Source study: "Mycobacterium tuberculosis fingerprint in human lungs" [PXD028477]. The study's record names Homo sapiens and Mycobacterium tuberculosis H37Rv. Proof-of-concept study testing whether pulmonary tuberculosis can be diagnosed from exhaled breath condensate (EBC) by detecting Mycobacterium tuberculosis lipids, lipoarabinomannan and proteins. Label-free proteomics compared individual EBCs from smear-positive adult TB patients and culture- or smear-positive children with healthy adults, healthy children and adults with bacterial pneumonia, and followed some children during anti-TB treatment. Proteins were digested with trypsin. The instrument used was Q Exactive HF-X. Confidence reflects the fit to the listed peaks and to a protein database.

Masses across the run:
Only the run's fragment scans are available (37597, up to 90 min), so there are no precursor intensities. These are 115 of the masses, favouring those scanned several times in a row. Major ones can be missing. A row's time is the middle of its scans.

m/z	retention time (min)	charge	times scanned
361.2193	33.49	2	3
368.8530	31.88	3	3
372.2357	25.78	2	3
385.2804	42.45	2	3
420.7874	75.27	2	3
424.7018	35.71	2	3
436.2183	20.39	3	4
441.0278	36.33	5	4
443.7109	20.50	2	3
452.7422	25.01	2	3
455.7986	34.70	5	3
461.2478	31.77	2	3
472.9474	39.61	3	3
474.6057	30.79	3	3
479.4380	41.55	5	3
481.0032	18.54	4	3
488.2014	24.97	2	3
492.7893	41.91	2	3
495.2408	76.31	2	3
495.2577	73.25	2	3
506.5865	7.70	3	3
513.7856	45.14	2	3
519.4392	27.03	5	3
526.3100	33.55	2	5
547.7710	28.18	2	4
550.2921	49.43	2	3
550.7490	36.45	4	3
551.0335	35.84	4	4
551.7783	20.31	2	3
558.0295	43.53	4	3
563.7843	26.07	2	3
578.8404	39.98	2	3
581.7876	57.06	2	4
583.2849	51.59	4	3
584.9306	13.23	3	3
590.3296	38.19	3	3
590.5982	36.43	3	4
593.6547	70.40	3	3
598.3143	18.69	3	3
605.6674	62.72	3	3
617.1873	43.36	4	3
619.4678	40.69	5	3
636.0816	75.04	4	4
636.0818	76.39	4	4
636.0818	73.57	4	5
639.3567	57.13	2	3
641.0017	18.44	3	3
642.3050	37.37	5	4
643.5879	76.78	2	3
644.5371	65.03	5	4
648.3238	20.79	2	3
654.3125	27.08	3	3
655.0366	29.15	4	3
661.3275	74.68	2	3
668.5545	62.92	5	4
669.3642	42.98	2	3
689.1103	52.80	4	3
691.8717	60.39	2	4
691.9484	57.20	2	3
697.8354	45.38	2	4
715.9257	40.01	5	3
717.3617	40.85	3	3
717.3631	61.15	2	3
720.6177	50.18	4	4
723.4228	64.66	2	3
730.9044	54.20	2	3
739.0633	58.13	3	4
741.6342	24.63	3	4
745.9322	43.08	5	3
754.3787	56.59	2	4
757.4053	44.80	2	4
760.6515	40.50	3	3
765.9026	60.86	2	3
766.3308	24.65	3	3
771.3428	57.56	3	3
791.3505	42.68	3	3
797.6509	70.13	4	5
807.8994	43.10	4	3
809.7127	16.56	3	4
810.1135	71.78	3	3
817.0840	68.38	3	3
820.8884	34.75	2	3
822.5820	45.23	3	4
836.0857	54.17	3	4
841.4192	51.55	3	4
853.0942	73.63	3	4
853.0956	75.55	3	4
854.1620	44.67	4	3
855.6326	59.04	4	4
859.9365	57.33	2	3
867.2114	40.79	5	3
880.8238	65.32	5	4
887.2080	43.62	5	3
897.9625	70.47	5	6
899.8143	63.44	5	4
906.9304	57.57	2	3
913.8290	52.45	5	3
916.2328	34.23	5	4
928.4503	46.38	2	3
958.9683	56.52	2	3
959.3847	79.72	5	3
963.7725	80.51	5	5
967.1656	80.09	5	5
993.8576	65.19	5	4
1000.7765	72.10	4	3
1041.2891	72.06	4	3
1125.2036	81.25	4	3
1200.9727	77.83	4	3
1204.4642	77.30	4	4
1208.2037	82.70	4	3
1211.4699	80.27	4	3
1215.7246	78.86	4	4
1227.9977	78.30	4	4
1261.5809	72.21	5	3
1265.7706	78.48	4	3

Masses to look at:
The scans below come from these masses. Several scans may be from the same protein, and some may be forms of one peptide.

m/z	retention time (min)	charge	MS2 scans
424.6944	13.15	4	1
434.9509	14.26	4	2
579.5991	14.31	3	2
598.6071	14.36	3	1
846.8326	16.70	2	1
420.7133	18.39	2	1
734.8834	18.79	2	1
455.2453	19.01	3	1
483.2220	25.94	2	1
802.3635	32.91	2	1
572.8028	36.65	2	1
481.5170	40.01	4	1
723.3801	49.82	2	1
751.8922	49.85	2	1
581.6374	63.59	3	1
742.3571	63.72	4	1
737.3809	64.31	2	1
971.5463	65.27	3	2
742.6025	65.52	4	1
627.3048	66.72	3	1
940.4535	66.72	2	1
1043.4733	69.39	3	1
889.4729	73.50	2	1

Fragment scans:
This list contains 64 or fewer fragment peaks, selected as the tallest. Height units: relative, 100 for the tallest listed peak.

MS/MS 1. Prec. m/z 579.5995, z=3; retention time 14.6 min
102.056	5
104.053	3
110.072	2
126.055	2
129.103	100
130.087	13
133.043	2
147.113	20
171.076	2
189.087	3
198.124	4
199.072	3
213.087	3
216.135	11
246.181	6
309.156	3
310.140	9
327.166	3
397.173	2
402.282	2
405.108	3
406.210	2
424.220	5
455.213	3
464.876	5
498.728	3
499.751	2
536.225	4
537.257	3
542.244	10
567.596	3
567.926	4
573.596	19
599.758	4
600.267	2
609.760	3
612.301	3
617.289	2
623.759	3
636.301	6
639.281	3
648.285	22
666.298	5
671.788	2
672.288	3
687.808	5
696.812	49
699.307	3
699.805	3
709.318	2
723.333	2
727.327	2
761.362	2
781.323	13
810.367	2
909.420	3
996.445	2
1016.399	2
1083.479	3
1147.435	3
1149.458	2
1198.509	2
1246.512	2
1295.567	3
Match: ESKPPDSSKDEC[Carbamidomethyl]MVK [0.99]
Matched peaks: 147.11 y1, 246.18 y2, 537.26 y4, 666.30 y5, 781.32 y6, 909.42 y7, 455.21 y7^2+, 996.45 y8, 498.73 y8^2+, 1083.48 y9, 542.24 y9^2+, 1198.51 y10, 599.76 y10^2+, 1295.57 y11, 648.29 y11^2+, 696.81 y12^2+, 464.88 y12^3+, 129.10 y1-H2O, 130.09 y1-NH3, 639.28 y11-H2O^2+, 687.81 y12-H2O^2+, 199.07 b2-H2O, 327.17 b3-H2O, 424.22 b4-H2O, 636.30 b6-H2O, 723.33 b7-H2O, 810.37 b8-H2O, 671.79 b12-H2O^2+, 102.06 a1, 189.09 a2, 573.60 precursor-H2O^3+, 198.12 int SK-H2O, 213.09 int PD, 216.14 int SK, 310.14 int PPD, 397.17 int PPDS, 405.11 int DEC[Carbamidomethyl], 612.30 int PPDSSK, 104.05 Imm-M, 133.04 Imm-C(cam), 672.29 b12-H2O^2+ M+1

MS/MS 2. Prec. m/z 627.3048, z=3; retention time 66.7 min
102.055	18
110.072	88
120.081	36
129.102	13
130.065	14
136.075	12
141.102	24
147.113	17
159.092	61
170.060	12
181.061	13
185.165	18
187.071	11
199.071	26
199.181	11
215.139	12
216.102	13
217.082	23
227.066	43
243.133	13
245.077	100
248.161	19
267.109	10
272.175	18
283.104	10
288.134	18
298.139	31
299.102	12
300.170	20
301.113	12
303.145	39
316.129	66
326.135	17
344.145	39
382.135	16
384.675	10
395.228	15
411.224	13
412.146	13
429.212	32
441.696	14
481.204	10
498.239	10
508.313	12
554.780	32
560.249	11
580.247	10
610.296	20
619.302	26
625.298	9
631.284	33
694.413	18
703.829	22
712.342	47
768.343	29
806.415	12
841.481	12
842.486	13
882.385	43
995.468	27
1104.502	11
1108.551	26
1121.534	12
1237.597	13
Match: EDVIWELLNHAQEHF [0.99]
Matched peaks: 303.15 y2, 560.25 y4, 631.28 y5, 768.34 y6, 384.68 y6^2+, 882.39 y7, 441.70 y7^2+, 995.47 y8, 498.24 y8^2+, 1108.55 y9, 554.78 y9^2+, 1237.60 y10, 619.30 y10^2+, 712.34 y11^2+, 245.08 b2, 344.15 b3, 610.30 y10-H2O^2+, 703.83 y11-NH3^2+, 227.07 b2-H2O, 326.14 b3-H2O, 625.30 b5-H2O, 102.06 a1, 217.08 a2, 215.14 int EL-CO, 243.13 int EL, 267.11 int EH, 272.18 int IW-CO, 288.13 int WE-CO, 300.17 int IW, 316.13 int WE, 429.21 int IWE, 110.07 Imm-H, 120.08 Imm-F, 159.09 Imm-W

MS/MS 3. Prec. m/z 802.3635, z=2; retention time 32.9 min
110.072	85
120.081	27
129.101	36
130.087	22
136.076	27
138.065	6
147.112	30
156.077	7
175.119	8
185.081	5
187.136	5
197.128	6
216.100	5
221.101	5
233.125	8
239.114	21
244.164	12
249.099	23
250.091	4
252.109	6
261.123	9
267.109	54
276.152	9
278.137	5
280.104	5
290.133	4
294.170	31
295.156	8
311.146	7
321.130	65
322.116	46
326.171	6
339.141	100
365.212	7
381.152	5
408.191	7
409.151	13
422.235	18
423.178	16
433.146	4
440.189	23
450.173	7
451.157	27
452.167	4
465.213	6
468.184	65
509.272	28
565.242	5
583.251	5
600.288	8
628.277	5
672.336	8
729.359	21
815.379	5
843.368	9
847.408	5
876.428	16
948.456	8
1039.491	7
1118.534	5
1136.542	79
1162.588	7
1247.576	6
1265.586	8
Match: SNHEPYFGYSGAFK [0.99]
Matched peaks: 147.11 y1, 422.24 y4, 509.27 y5, 672.34 y6, 729.36 y7, 876.43 y8, 1039.49 y9, 1136.54 y10, 1265.59 y11, 339.14 b3, 468.18 b4, 565.24 b5, 129.10 y1-H2O, 130.09 y1-NH3, 1118.53 y10-H2O, 1247.58 y11-H2O, 321.13 b3-H2O, 322.12 b3-NH3, 450.17 b4-H2O, 451.16 b4-NH3, 311.15 a3, 440.19 a4, 216.10 int SGA, 239.11 int HE-CO, 249.10 int HE-H2O, 252.11 int NH, 261.12 int PY, 267.11 int HE, 381.15 int NHE, 408.19 int PYF, 465.21 int PYFG, 628.28 int PYFGY, 110.07 Imm-H, 120.08 Imm-F, 136.08 Imm-Y

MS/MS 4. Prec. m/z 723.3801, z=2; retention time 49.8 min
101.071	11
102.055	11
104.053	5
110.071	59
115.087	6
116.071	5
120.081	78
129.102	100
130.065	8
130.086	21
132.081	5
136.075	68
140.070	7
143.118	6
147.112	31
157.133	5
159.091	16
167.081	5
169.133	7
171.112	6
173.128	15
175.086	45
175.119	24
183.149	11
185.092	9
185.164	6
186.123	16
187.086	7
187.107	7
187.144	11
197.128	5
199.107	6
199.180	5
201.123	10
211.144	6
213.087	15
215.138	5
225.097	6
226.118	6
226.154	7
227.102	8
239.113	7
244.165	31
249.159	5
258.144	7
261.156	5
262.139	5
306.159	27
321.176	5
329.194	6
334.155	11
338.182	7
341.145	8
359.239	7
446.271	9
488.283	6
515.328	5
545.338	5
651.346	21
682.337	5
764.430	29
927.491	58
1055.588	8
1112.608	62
Match: FWGKYLYEIAR [0.99]
Matched peaks: 175.12 y1, 359.24 y3, 488.28 y4, 651.35 y5, 764.43 y6, 927.49 y7, 1055.59 y8, 1112.61 y9, 334.16 b2, 682.34 b5, 306.16 a2, 186.12 int GK, 102.06 Imm-E, 120.08 Imm-F, 136.08 Imm-Y, 159.09 Imm-W

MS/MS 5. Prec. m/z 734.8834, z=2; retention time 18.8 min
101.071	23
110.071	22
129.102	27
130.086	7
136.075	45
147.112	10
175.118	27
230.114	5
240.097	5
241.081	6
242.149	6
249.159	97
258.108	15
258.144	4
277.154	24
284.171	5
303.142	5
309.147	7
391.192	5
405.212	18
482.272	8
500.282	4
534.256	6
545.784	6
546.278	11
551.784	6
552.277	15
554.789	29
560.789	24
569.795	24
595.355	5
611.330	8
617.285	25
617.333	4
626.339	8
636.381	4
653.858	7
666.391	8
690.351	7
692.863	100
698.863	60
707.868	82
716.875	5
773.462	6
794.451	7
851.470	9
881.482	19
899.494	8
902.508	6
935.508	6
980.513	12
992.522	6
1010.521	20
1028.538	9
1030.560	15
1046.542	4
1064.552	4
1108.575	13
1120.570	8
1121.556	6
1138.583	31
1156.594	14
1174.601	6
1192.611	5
Match: YIQESQALAK[Hex]R [0.40]
Matched peaks: 175.12 y1, 935.51 y7, 1064.55 y8, 1192.61 y9, 277.15 b2, 405.21 b3, 534.26 b4, 1046.54 y8-H2O, 1174.60 y9-H2O, 249.16 a2, 101.07 Imm-Q, 136.08 Imm-Y

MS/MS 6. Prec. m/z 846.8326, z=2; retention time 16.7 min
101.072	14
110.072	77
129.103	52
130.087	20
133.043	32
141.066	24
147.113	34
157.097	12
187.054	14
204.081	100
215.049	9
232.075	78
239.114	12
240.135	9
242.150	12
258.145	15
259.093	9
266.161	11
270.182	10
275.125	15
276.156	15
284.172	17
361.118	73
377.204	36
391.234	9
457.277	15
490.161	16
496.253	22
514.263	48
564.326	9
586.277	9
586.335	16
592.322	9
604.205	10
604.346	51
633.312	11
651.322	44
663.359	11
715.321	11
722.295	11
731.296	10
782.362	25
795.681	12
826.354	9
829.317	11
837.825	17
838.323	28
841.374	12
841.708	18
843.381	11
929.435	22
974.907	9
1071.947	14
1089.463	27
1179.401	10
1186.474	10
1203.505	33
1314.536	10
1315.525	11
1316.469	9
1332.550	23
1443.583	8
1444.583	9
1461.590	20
Match: C[Carbamidomethyl]AEENC[Carbamidomethyl]FMHHTEK [0.99]
Matched peaks: 147.11 y1, 276.16 y2, 377.20 y3, 514.26 y4, 651.32 y5, 782.36 y6, 929.44 y7, 1089.46 y8, 1203.51 y9, 1332.55 y10, 1461.59 y11, 731.30 y11^2+, 232.08 b2, 361.12 b3, 490.16 b4, 604.21 b5, 1179.40 b9, 1316.47 b10, 129.10 y1-H2O, 130.09 y1-NH3, 258.15 y2-H2O, 496.25 y4-H2O, 633.31 y5-H2O, 1186.47 y9-NH3, 1314.54 y10-H2O, 1315.53 y10-NH3, 1443.58 y11-H2O, 722.30 y11-H2O^2+, 133.04 a1, 204.08 a2, 837.83 precursor-H2O^2+, 838.32 precursor-NH3^2+, 239.11 int HT, 259.09 int EE, 275.13 int HH, 110.07 Imm-H, 1444.58 y11-H2O M+1

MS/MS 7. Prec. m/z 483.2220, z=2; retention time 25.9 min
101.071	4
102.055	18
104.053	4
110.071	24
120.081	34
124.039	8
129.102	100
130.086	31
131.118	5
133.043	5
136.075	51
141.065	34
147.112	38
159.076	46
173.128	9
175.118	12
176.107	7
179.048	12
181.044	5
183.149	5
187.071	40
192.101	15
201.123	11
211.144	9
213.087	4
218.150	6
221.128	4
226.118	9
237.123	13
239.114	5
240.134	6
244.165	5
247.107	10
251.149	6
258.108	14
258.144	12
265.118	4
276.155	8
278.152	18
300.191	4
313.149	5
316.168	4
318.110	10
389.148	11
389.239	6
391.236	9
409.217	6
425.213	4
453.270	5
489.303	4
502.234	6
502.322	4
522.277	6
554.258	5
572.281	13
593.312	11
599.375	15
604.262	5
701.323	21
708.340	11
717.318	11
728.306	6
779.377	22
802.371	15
Match: YTEYSFR [0.80]
Matched peaks: 175.12 y1, 409.22 y3, 572.28 y4, 701.32 y5, 802.37 y6, 265.12 b2, 247.11 b2-H2O, 237.12 a2, 102.06 Imm-E, 120.08 Imm-F, 136.08 Imm-Y

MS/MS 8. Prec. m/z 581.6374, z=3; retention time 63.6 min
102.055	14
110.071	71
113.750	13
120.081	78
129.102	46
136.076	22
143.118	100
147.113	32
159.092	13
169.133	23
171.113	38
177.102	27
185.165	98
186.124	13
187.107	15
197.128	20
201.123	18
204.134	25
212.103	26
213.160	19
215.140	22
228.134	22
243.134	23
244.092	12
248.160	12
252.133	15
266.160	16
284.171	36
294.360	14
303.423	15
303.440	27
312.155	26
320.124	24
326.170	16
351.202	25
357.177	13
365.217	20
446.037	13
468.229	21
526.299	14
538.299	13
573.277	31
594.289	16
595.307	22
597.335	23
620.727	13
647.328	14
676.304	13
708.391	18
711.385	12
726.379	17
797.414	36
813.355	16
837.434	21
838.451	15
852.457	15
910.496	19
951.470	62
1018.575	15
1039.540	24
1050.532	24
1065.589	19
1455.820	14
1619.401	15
Match: GLGFN[Deamidated]LTELAEAEIHK [0.85]
Matched peaks: 147.11 y1, 284.17 y2, 526.30 y4, 597.34 y5, 726.38 y6, 797.41 y7, 910.50 y8, 1039.54 y9, 171.11 b2, 228.13 b3, 129.10 y1-H2O, 266.16 y2-H2O, 143.12 a2, 320.12 int GFN[Deamidated], 102.06 Imm-E, 110.07 Imm-H, 120.08 Imm-F

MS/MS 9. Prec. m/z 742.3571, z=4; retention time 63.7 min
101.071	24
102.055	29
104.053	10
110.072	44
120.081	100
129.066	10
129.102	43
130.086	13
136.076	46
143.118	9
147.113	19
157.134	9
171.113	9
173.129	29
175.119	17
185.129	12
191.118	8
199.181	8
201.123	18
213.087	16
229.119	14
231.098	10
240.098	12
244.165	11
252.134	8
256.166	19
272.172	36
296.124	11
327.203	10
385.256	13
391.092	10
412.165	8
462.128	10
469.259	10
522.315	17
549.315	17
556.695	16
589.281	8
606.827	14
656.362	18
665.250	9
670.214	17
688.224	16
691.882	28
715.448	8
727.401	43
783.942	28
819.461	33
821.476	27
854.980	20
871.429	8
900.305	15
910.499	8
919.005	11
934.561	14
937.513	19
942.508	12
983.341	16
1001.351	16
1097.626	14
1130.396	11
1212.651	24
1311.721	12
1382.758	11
Match: EPAC[Carbamidomethyl]DDPDTEQAALAAVDYINK[Carbamidomethyl]HLPR [0.70]
Matched peaks: 175.12 y1, 272.17 y2, 385.26 y3, 522.32 y4, 821.48 y6, 934.56 y7, 1097.63 y8, 549.32 y8^2+, 1212.65 y9, 606.83 y9^2+, 1311.72 y10, 656.36 y10^2+, 1382.76 y11, 691.88 y11^2+, 727.40 y12^2+, 783.94 y13^2+, 819.46 y14^2+, 854.98 y15^2+, 919.01 y16^2+, 688.22 b6, 900.31 b8, 1001.35 b9, 1130.40 b10, 910.50 y16-NH3^2+, 670.21 b6-H2O, 983.34 b9-H2O, 102.06 a1, 143.12 int AV-CO, 157.13 int AL-CO, 171.11 int AV, 185.13 int AL, 213.09 int DP, 231.10 int TE, 256.17 int AAL, 327.20 int AALA, 391.09 int C[Carbamidomethyl]DD, 462.13 int AC[Carbamidomethyl]DD, 101.07 Imm-Q, 110.07 Imm-H, 136.08 Imm-Y

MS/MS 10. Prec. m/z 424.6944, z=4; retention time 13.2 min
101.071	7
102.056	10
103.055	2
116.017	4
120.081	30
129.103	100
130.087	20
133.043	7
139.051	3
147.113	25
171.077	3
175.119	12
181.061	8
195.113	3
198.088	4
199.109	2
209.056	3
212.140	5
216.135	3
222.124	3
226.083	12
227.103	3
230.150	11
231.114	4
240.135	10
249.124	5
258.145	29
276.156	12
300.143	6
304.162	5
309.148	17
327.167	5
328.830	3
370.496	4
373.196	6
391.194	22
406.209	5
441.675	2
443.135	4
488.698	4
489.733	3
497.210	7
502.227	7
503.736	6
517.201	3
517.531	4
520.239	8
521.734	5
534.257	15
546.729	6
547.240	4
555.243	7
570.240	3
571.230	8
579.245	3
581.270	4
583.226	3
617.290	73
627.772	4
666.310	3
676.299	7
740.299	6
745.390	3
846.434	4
Against scan 1, this peptide measures about 41.03 Da lighter. Recurring here: scan 1's y1. Shifted by that mass, divided by the ion's charge: scan 1's y6 to 740.30, y9^2+ to 521.73, y10^2+ to 579.25, y11^2+ to 627.77, y12^2+ to 676.30.
Match: ESKPPDSSKDECM[Oxidation]VK [0.90]
Matched peaks: 147.11 y1, 740.30 y6, 521.73 y9^2+, 579.25 y10^2+, 627.77 y11^2+, 676.30 y12^2+, 129.10 y1-H2O, 130.09 y1-NH3, 489.73 y9-CH4SO^2+, 570.24 y10-H2O^2+, 327.17 b3-H2O, 102.06 a1

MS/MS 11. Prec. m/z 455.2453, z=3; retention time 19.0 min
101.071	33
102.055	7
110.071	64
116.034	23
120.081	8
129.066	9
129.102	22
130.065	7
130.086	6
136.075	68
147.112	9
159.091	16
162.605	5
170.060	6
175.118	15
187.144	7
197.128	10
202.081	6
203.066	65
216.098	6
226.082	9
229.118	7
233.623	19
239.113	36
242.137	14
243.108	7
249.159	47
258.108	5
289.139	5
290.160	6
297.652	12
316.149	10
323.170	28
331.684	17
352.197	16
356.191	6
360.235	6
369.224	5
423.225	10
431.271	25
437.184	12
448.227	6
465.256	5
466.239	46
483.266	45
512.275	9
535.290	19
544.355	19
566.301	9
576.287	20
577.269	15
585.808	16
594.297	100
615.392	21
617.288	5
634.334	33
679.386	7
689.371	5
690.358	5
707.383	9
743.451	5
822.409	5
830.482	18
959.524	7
Match: YIQESQALAK[Carbamidomethyl]R [0.90]
Matched peaks: 175.12 y1, 360.24 y2, 431.27 y3, 544.36 y4, 615.39 y5, 743.45 y6, 830.48 y7, 959.52 y8, 535.29 y9-H2O^2+, 249.16 a2, 101.07 Imm-Q, 102.06 Imm-E, 136.08 Imm-Y

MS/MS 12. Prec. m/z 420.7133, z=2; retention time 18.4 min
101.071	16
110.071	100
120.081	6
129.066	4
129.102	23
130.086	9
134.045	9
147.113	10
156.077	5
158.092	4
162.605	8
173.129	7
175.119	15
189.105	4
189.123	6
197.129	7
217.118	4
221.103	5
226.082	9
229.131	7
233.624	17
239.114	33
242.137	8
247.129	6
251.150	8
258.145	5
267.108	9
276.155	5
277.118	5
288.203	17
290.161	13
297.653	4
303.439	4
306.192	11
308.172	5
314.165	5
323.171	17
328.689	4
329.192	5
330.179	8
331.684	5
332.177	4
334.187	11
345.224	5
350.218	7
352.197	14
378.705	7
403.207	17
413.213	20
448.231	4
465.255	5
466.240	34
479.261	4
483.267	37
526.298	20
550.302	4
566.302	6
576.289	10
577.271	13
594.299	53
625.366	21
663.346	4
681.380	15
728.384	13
Match: HTLNQID [0.95]
Matched peaks: 134.05 y1, 247.13 y2, 239.11 b2, 352.20 b3, 466.24 b4, 233.62 b4^2+, 594.30 b5, 297.65 b5^2+, 221.10 b2-H2O, 334.19 b3-H2O, 448.23 b4-H2O, 576.29 b5-H2O, 577.27 b5-NH3, 566.30 a5, 101.07 Imm-Q, 110.07 Imm-H

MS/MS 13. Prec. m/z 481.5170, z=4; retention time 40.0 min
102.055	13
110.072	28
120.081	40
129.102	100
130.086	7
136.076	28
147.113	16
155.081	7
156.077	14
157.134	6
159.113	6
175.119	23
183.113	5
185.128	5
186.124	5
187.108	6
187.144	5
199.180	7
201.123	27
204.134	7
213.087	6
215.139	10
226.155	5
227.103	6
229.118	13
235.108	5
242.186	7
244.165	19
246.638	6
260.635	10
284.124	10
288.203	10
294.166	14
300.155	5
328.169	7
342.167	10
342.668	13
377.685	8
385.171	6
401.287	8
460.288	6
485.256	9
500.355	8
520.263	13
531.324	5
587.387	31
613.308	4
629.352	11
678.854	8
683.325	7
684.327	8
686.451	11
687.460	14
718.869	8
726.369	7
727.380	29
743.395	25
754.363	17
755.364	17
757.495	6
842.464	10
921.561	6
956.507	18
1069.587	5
Match: VELKPGETLNVNFH[Carbamidomethyl]LR [0.75]
Matched peaks: 175.12 y1, 288.20 y2, 629.35 y4, 743.40 y5, 842.46 y6, 956.51 y7, 1069.59 y8, 678.85 y11^2+, 727.38 y12^2+, 485.26 y12^3+, 229.12 b2, 726.37 y5-NH3, 718.87 y12-NH3^2+, 201.12 a2, 284.12 int PGE, 385.17 int PGET, 102.06 Imm-E, 110.07 Imm-H, 120.08 Imm-F

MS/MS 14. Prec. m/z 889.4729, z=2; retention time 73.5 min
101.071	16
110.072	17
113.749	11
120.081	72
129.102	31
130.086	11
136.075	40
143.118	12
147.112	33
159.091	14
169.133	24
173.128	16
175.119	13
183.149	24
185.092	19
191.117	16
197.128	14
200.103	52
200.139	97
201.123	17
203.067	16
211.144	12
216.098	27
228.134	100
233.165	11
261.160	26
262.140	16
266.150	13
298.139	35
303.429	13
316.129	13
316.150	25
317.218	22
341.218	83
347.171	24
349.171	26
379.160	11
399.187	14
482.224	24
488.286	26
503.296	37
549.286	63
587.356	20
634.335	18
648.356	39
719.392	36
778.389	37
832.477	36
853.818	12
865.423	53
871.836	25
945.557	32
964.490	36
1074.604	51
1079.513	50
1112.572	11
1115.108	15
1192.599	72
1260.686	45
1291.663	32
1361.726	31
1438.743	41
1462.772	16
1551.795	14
Match: DSITTWEILAVSLSDK [0.90]
Matched peaks: 147.11 y1, 262.14 y2, 349.17 y3, 549.29 y5, 648.36 y6, 719.39 y7, 832.48 y8, 945.56 y9, 1074.60 y10, 1260.69 y11, 1361.73 y12, 1462.77 y13, 203.07 b2, 316.15 b3, 129.10 y1-H2O, 130.09 y1-NH3, 298.14 b3-H2O, 399.19 b4-H2O, 1112.57 b10-H2O, 159.09 Imm-W
Looks chimeric with: NILFVIDVSGSMWGIK (2+, m/z 889.98): 228.13 b2, 317.22 y3, 341.22 b3, 488.29 b4, 503.30 y4, 587.36 b5, 634.34 y5, 778.39 y7, 865.42 y8, 964.49 y9, 1079.51 y10, 1192.60 y11, 1291.66 y12, 1438.74 y13

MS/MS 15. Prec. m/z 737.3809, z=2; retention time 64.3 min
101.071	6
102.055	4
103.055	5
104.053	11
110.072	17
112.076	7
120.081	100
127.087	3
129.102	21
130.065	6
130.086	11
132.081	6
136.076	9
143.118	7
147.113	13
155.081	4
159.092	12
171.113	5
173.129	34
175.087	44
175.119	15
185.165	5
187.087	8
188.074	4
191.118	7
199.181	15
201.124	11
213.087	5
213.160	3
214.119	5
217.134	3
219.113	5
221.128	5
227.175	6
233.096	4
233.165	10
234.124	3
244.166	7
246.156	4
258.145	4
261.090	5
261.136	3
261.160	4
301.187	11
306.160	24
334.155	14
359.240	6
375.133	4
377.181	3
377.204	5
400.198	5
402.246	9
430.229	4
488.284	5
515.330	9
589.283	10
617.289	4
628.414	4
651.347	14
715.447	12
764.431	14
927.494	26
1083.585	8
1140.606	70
Compared with scan 4, the neutral mass is about 28.00 Da heavier. The peaks in common include scan 4's b2, y1, y3, y4, y5, y6 and y7. Moved by the same mass: that scan's y8 to 1083.59, y9 to 1140.61.
Match: FWGK[Formyl]YLYEIAR [0.90]
Matched peaks: 175.12 y1, 246.16 y2, 359.24 y3, 488.28 y4, 651.35 y5, 764.43 y6, 927.49 y7, 1083.59 y8, 1140.61 y9, 334.16 b2, 306.16 a2, 214.12 int GK[Formyl], 377.18 int GK[Formyl]Y, 400.20 int WGK[Formyl], 102.06 Imm-E, 120.08 Imm-F, 136.08 Imm-Y, 159.09 Imm-W

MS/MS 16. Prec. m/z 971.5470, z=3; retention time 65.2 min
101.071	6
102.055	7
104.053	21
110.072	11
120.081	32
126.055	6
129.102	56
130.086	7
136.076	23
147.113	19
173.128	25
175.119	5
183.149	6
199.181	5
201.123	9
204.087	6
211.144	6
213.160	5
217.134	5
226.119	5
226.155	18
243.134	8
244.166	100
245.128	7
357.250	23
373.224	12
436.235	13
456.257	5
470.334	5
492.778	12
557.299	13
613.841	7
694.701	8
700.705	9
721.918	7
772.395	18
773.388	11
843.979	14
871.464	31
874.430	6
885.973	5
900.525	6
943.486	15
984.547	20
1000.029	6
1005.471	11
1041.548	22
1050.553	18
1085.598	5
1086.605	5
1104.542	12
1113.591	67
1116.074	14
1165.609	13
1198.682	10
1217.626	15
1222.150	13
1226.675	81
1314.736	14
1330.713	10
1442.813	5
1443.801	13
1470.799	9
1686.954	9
Match: RVAESTQVLELPFKGDDITMVLILPK [0.99]
Matched peaks: 147.11 y1, 244.17 y2, 357.25 y3, 470.33 y4, 1314.74 y12, 721.92 y13^2+, 1686.95 y15, 843.98 y15^2+, 900.53 y16^2+, 456.26 b4, 772.40 b7, 871.46 b8, 436.24 b8^2+, 984.55 b9, 492.78 b9^2+, 1113.59 b10, 557.30 b10^2+, 1226.68 b11, 613.84 b11^2+, 1470.80 b13, 885.97 b16^2+, 943.49 b17^2+, 1000.03 b18^2+, 1050.55 b19^2+, 1116.07 b20^2+, 1165.61 b21^2+, 1222.15 b22^2+, 129.10 y1-H2O, 130.09 y1-NH3, 226.16 y2-H2O, 120.08 b2-NH3^2+, 1041.55 b19-H2O^2+, 1085.60 a10, 1198.68 a11, 183.15 int LP-CO, 211.14 int LP, 213.16 int VL, 217.13 int PF-CO, 243.13 int LE, 245.13 int PF, 373.22 int PFK, 101.07 Imm-Q, 102.06 Imm-E, 104.05 Imm-M, 1086.61 a10 M+1

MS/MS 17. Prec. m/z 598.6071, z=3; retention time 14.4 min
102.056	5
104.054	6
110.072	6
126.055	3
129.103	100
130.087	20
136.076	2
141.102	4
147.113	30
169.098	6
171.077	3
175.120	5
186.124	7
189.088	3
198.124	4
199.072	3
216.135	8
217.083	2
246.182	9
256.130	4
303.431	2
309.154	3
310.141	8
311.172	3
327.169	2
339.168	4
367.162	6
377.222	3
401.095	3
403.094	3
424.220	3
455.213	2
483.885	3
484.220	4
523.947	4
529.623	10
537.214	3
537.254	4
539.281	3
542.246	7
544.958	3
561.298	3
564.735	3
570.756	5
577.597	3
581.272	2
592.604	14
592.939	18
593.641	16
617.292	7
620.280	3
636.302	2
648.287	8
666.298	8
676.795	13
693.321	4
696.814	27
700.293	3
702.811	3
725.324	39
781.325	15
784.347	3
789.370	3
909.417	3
Against scan 1, this peptide measures about 57.02 Da heavier. The peaks in common include that scan's y1, y2, y4, y5, y6, y7, y7^2+ and y9^2+. Shifted by that mass, divided by the ion's charge: that scan's y11^2+ to 676.80, y12^2+ to 725.32, y12^3+ to 483.89.
Match: ESKPPD[Carbamidomethyl]SSKDEC[Carbamidomethyl]MVK [0.65]; alternatively ESKPPDSSK[Carbamidomethyl]DEC[Carbamidomethyl]MVK [0.10]
Same sequence; the site is what is uncertain.
Matched peaks (top candidate): 147.11 y1, 246.18 y2, 377.22 y3, 537.25 y4, 666.30 y5, 781.33 y6, 909.42 y7, 455.21 y7^2+, 542.25 y9^2+, 676.80 y11^2+, 725.32 y12^2+, 483.89 y12^3+, 789.37 y13^2+, 217.08 b2, 539.28 b5, 129.10 y1-H2O, 130.09 y1-NH3, 648.29 y5-H2O, 199.07 b2-H2O, 327.17 b3-H2O, 424.22 b4-H2O, 693.32 b6-H2O, 620.28 b11-H2O^2+, 700.29 b12-H2O^2+, 102.06 a1, 189.09 a2, 592.60 precursor-H2O^3+, 198.12 int SK-H2O, 216.14 int SK, 367.16 int PPD[Carbamidomethyl], 104.05 Imm-M, 484.22 y12^3+ M+1, 592.94 precursor-H2O^3+ M+1

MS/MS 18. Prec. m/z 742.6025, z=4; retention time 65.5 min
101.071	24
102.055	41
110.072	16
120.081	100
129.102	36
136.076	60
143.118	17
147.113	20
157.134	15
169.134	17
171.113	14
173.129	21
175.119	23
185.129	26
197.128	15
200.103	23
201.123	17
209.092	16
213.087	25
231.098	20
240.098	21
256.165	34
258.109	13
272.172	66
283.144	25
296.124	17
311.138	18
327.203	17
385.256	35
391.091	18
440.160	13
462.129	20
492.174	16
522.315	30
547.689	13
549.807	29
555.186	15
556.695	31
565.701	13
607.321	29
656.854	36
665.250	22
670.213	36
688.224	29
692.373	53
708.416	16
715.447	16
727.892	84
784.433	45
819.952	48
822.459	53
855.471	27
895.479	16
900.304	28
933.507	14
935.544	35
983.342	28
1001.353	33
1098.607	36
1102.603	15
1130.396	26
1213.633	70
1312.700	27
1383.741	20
Match: EPAC[Carbamidomethyl]DDPDTEQAALAAVDYINK[Carboxymethyl]HLPR [0.75]
Matched peaks: 175.12 y1, 272.17 y2, 385.26 y3, 522.32 y4, 708.42 y5, 822.46 y6, 935.54 y7, 1098.61 y8, 549.81 y8^2+, 1213.63 y9, 607.32 y9^2+, 1312.70 y10, 656.85 y10^2+, 1383.74 y11, 692.37 y11^2+, 727.89 y12^2+, 784.43 y13^2+, 819.95 y14^2+, 855.47 y15^2+, 688.22 b6, 900.30 b8, 1001.35 b9, 1130.40 b10, 209.09 b2-H2O, 440.16 b4-H2O, 555.19 b5-H2O, 670.21 b6-H2O, 983.34 b9-H2O, 102.06 a1, 143.12 int AV-CO, 157.13 int AL-CO, 171.11 int AV, 185.13 int AL, 200.10 int QA, 213.09 int DP, 231.10 int TE, 240.10 int EQ-H2O, 256.17 int AAL, 258.11 int EQ, 327.20 int AALA, 391.09 int C[Carbamidomethyl]DD, 462.13 int AC[Carbamidomethyl]DD, 101.07 Imm-Q, 110.07 Imm-H, 136.08 Imm-Y

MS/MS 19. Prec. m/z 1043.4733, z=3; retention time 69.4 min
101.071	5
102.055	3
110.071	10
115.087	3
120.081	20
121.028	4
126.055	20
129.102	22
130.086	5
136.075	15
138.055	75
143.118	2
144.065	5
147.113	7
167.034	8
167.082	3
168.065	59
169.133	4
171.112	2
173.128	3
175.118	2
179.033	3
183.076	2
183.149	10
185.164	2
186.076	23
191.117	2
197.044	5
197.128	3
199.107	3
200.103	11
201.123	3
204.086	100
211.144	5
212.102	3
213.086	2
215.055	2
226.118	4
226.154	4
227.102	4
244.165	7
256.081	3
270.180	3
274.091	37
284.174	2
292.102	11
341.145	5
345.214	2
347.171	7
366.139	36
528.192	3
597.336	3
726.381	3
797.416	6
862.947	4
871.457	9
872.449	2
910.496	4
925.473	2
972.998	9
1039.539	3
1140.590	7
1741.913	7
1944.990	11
Match: GLGFN[Glycan:HexNAc3Hex3NeuAc1]LTELAEAEIHK [0.90]
Matched peaks: 147.11 y1, 284.17 y2, 597.34 y5, 726.38 y6, 797.42 y7, 910.50 y8, 1039.54 y9, 1140.59 y10, 171.11 b2, 129.10 y1-H2O, 130.09 y1-NH3, 143.12 a2, 138.06 ox HexNAc fragment, 144.07 ox HexNAc fragment, 168.07 ox HexNAc-2H2O, 186.08 ox HexNAc-H2O, 204.09 ox HexNAc, 274.09 ox NeuAc-H2O, 292.10 ox NeuAc, 366.14 ox HexHexNAc, 528.19 ox Hex2HexNAc, 871.46 Y0^2+, 973.00 Y1^2+, 1741.91 Y0, 1944.99 Y1, 102.06 Imm-E, 110.07 Imm-H, 120.08 Imm-F

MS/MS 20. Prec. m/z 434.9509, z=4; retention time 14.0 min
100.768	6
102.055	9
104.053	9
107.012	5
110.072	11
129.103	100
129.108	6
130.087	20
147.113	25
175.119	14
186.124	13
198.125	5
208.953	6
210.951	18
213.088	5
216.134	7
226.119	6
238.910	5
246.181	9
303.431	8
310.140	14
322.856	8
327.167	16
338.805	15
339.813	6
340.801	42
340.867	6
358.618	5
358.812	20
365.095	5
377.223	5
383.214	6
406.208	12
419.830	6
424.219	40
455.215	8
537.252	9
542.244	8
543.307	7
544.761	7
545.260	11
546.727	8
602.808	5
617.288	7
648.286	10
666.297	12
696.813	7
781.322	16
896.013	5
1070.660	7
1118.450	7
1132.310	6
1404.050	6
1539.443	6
Same neutral mass as scan 1, at another charge. The peaks in common include that scan's y2, y4, y5, y6, y7^2+, y9^2+, y11^2+ and y12^2+.
Match: ESKPPDSSKDEC[Carbamidomethyl]MVK [0.99]
Matched peaks: 147.11 y1, 246.18 y2, 377.22 y3, 537.25 y4, 666.30 y5, 781.32 y6, 455.22 y7^2+, 542.24 y9^2+, 648.29 y11^2+, 696.81 y12^2+, 129.10 y1-H2O, 130.09 y1-NH3, 327.17 b3-H2O, 424.22 b4-H2O, 102.06 a1, 310.14 int PPD, 104.05 Imm-M

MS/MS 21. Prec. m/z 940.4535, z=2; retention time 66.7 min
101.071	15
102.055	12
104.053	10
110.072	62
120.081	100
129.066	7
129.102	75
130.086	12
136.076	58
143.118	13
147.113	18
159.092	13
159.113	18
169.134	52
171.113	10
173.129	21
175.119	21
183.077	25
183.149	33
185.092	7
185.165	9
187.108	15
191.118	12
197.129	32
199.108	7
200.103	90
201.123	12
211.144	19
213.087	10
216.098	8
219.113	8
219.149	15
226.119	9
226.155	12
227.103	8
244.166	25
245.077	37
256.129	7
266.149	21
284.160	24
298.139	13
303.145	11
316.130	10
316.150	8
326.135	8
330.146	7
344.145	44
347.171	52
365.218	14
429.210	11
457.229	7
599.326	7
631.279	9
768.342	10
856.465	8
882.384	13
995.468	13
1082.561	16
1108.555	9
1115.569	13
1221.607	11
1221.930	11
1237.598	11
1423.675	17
The same neutral mass as scan 2, at another charge and at about the same time. Shared peaks include that scan's b3, y2, y5, y6, y7, y8, y9 and y10.
Match: EDVIWELLNHAQEHF [0.99]
Matched peaks: 303.15 y2, 631.28 y5, 768.34 y6, 882.38 y7, 995.47 y8, 1108.56 y9, 1237.60 y10, 1423.68 y11, 245.08 b2, 344.15 b3, 457.23 b4, 326.14 b3-H2O, 102.06 a1, 316.15 a3, 429.21 int IWE, 101.07 Imm-Q, 110.07 Imm-H, 120.08 Imm-F, 159.09 Imm-W

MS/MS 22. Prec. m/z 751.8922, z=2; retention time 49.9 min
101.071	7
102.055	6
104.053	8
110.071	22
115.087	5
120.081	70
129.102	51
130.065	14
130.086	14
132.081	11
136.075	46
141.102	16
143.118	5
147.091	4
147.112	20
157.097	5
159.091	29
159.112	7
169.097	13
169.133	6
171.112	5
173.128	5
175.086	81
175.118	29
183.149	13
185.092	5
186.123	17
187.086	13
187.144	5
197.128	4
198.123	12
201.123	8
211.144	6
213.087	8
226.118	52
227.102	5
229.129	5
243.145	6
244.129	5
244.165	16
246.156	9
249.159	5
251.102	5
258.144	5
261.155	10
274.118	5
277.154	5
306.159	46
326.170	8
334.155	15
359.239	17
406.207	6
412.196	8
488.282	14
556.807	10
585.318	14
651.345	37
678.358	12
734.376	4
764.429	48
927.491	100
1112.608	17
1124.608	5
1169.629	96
Compared with scan 4, the neutral mass is about 57.02 Da heavier. Recurring here: that scan's b2, y1, y3, y4, y5, y6 and y7. Moved by the same mass: scan 4's y8 to 1112.61, y9 to 1169.63.
Match: FWGK[Carbamidomethyl]YLYEIAR [0.90]
Matched peaks: 175.12 y1, 246.16 y2, 359.24 y3, 488.28 y4, 651.35 y5, 764.43 y6, 927.49 y7, 1112.61 y8, 556.81 y8^2+, 1169.63 y9, 585.32 y9^2+, 678.36 y10^2+, 334.16 b2, 229.13 y2-NH3, 306.16 a2, 243.15 int GK[Carbamidomethyl], 249.16 int YL-CO, 277.15 int YL, 406.21 int GK[Carbamidomethyl]Y, 102.06 Imm-E, 120.08 Imm-F, 136.08 Imm-Y, 159.09 Imm-W

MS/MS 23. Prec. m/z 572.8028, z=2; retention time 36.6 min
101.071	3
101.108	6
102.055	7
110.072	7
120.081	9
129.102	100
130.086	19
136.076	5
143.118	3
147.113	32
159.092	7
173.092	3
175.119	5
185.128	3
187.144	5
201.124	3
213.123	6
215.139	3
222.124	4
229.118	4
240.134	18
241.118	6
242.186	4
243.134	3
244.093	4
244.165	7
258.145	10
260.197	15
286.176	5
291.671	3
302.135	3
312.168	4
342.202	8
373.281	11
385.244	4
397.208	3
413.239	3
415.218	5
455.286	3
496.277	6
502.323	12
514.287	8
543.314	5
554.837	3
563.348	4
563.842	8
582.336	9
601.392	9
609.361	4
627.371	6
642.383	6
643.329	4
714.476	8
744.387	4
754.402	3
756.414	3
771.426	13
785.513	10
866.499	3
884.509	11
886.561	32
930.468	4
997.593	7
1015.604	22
Match: ITWADNSLPK [0.90]
Matched peaks: 147.11 y1, 244.17 y2, 744.39 y7, 930.47 y8, 215.14 b2, 129.10 y1-H2O, 130.09 y1-NH3, 187.14 a2, 101.11 Imm-K, 159.09 Imm-W

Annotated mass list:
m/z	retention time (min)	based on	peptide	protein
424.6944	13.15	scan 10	ESKPPDSSKDECM[Oxidation]VK	-
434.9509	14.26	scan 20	ESKPPDSSKDEC[Carbamidomethyl]MVK	-
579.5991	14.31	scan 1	ESKPPDSSKDEC[Carbamidomethyl]MVK	-
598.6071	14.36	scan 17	ESKPPD[Carbamidomethyl]SSKDEC[Carbamidomethyl]MVK (uncertain)	-
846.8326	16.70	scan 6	C[Carbamidomethyl]AEENC[Carbamidomethyl]FMHHTEK	-
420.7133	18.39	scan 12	HTLNQID	-
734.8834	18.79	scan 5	YIQESQALAK[Hex]R (only a guess)	-
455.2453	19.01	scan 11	YIQESQALAK[Carbamidomethyl]R	-
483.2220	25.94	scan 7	YTEYSFR (uncertain)	NEO1, if the peptide is right
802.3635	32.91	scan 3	SNHEPYFGYSGAFK	-
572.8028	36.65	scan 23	ITWADNSLPK	NEO1
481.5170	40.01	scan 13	VELKPGETLNVNFH[Carbamidomethyl]LR (uncertain)	-
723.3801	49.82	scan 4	FWGKYLYEIAR	-
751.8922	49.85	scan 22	FWGK[Carbamidomethyl]YLYEIAR	-
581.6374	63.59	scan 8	GLGFN[Deamidated]LTELAEAEIHK	-
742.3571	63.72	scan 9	EPAC[Carbamidomethyl]DDPDTEQAALAAVDYINK[Carbamidomethyl]HLPR (uncertain)	-
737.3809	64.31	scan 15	FWGK[Formyl]YLYEIAR	-
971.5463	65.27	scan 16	RVAESTQVLELPFKGDDITMVLILPK	-
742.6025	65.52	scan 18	EPAC[Carbamidomethyl]DDPDTEQAALAAVDYINK[Carboxymethyl]HLPR (uncertain)	-
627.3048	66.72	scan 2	EDVIWELLNHAQEHF	-
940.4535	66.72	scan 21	EDVIWELLNHAQEHF	-
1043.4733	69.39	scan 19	GLGFN[Glycan:HexNAc3Hex3NeuAc1]LTELAEAEIHK	-
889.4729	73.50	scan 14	DSITTWEILAVSLSDK	-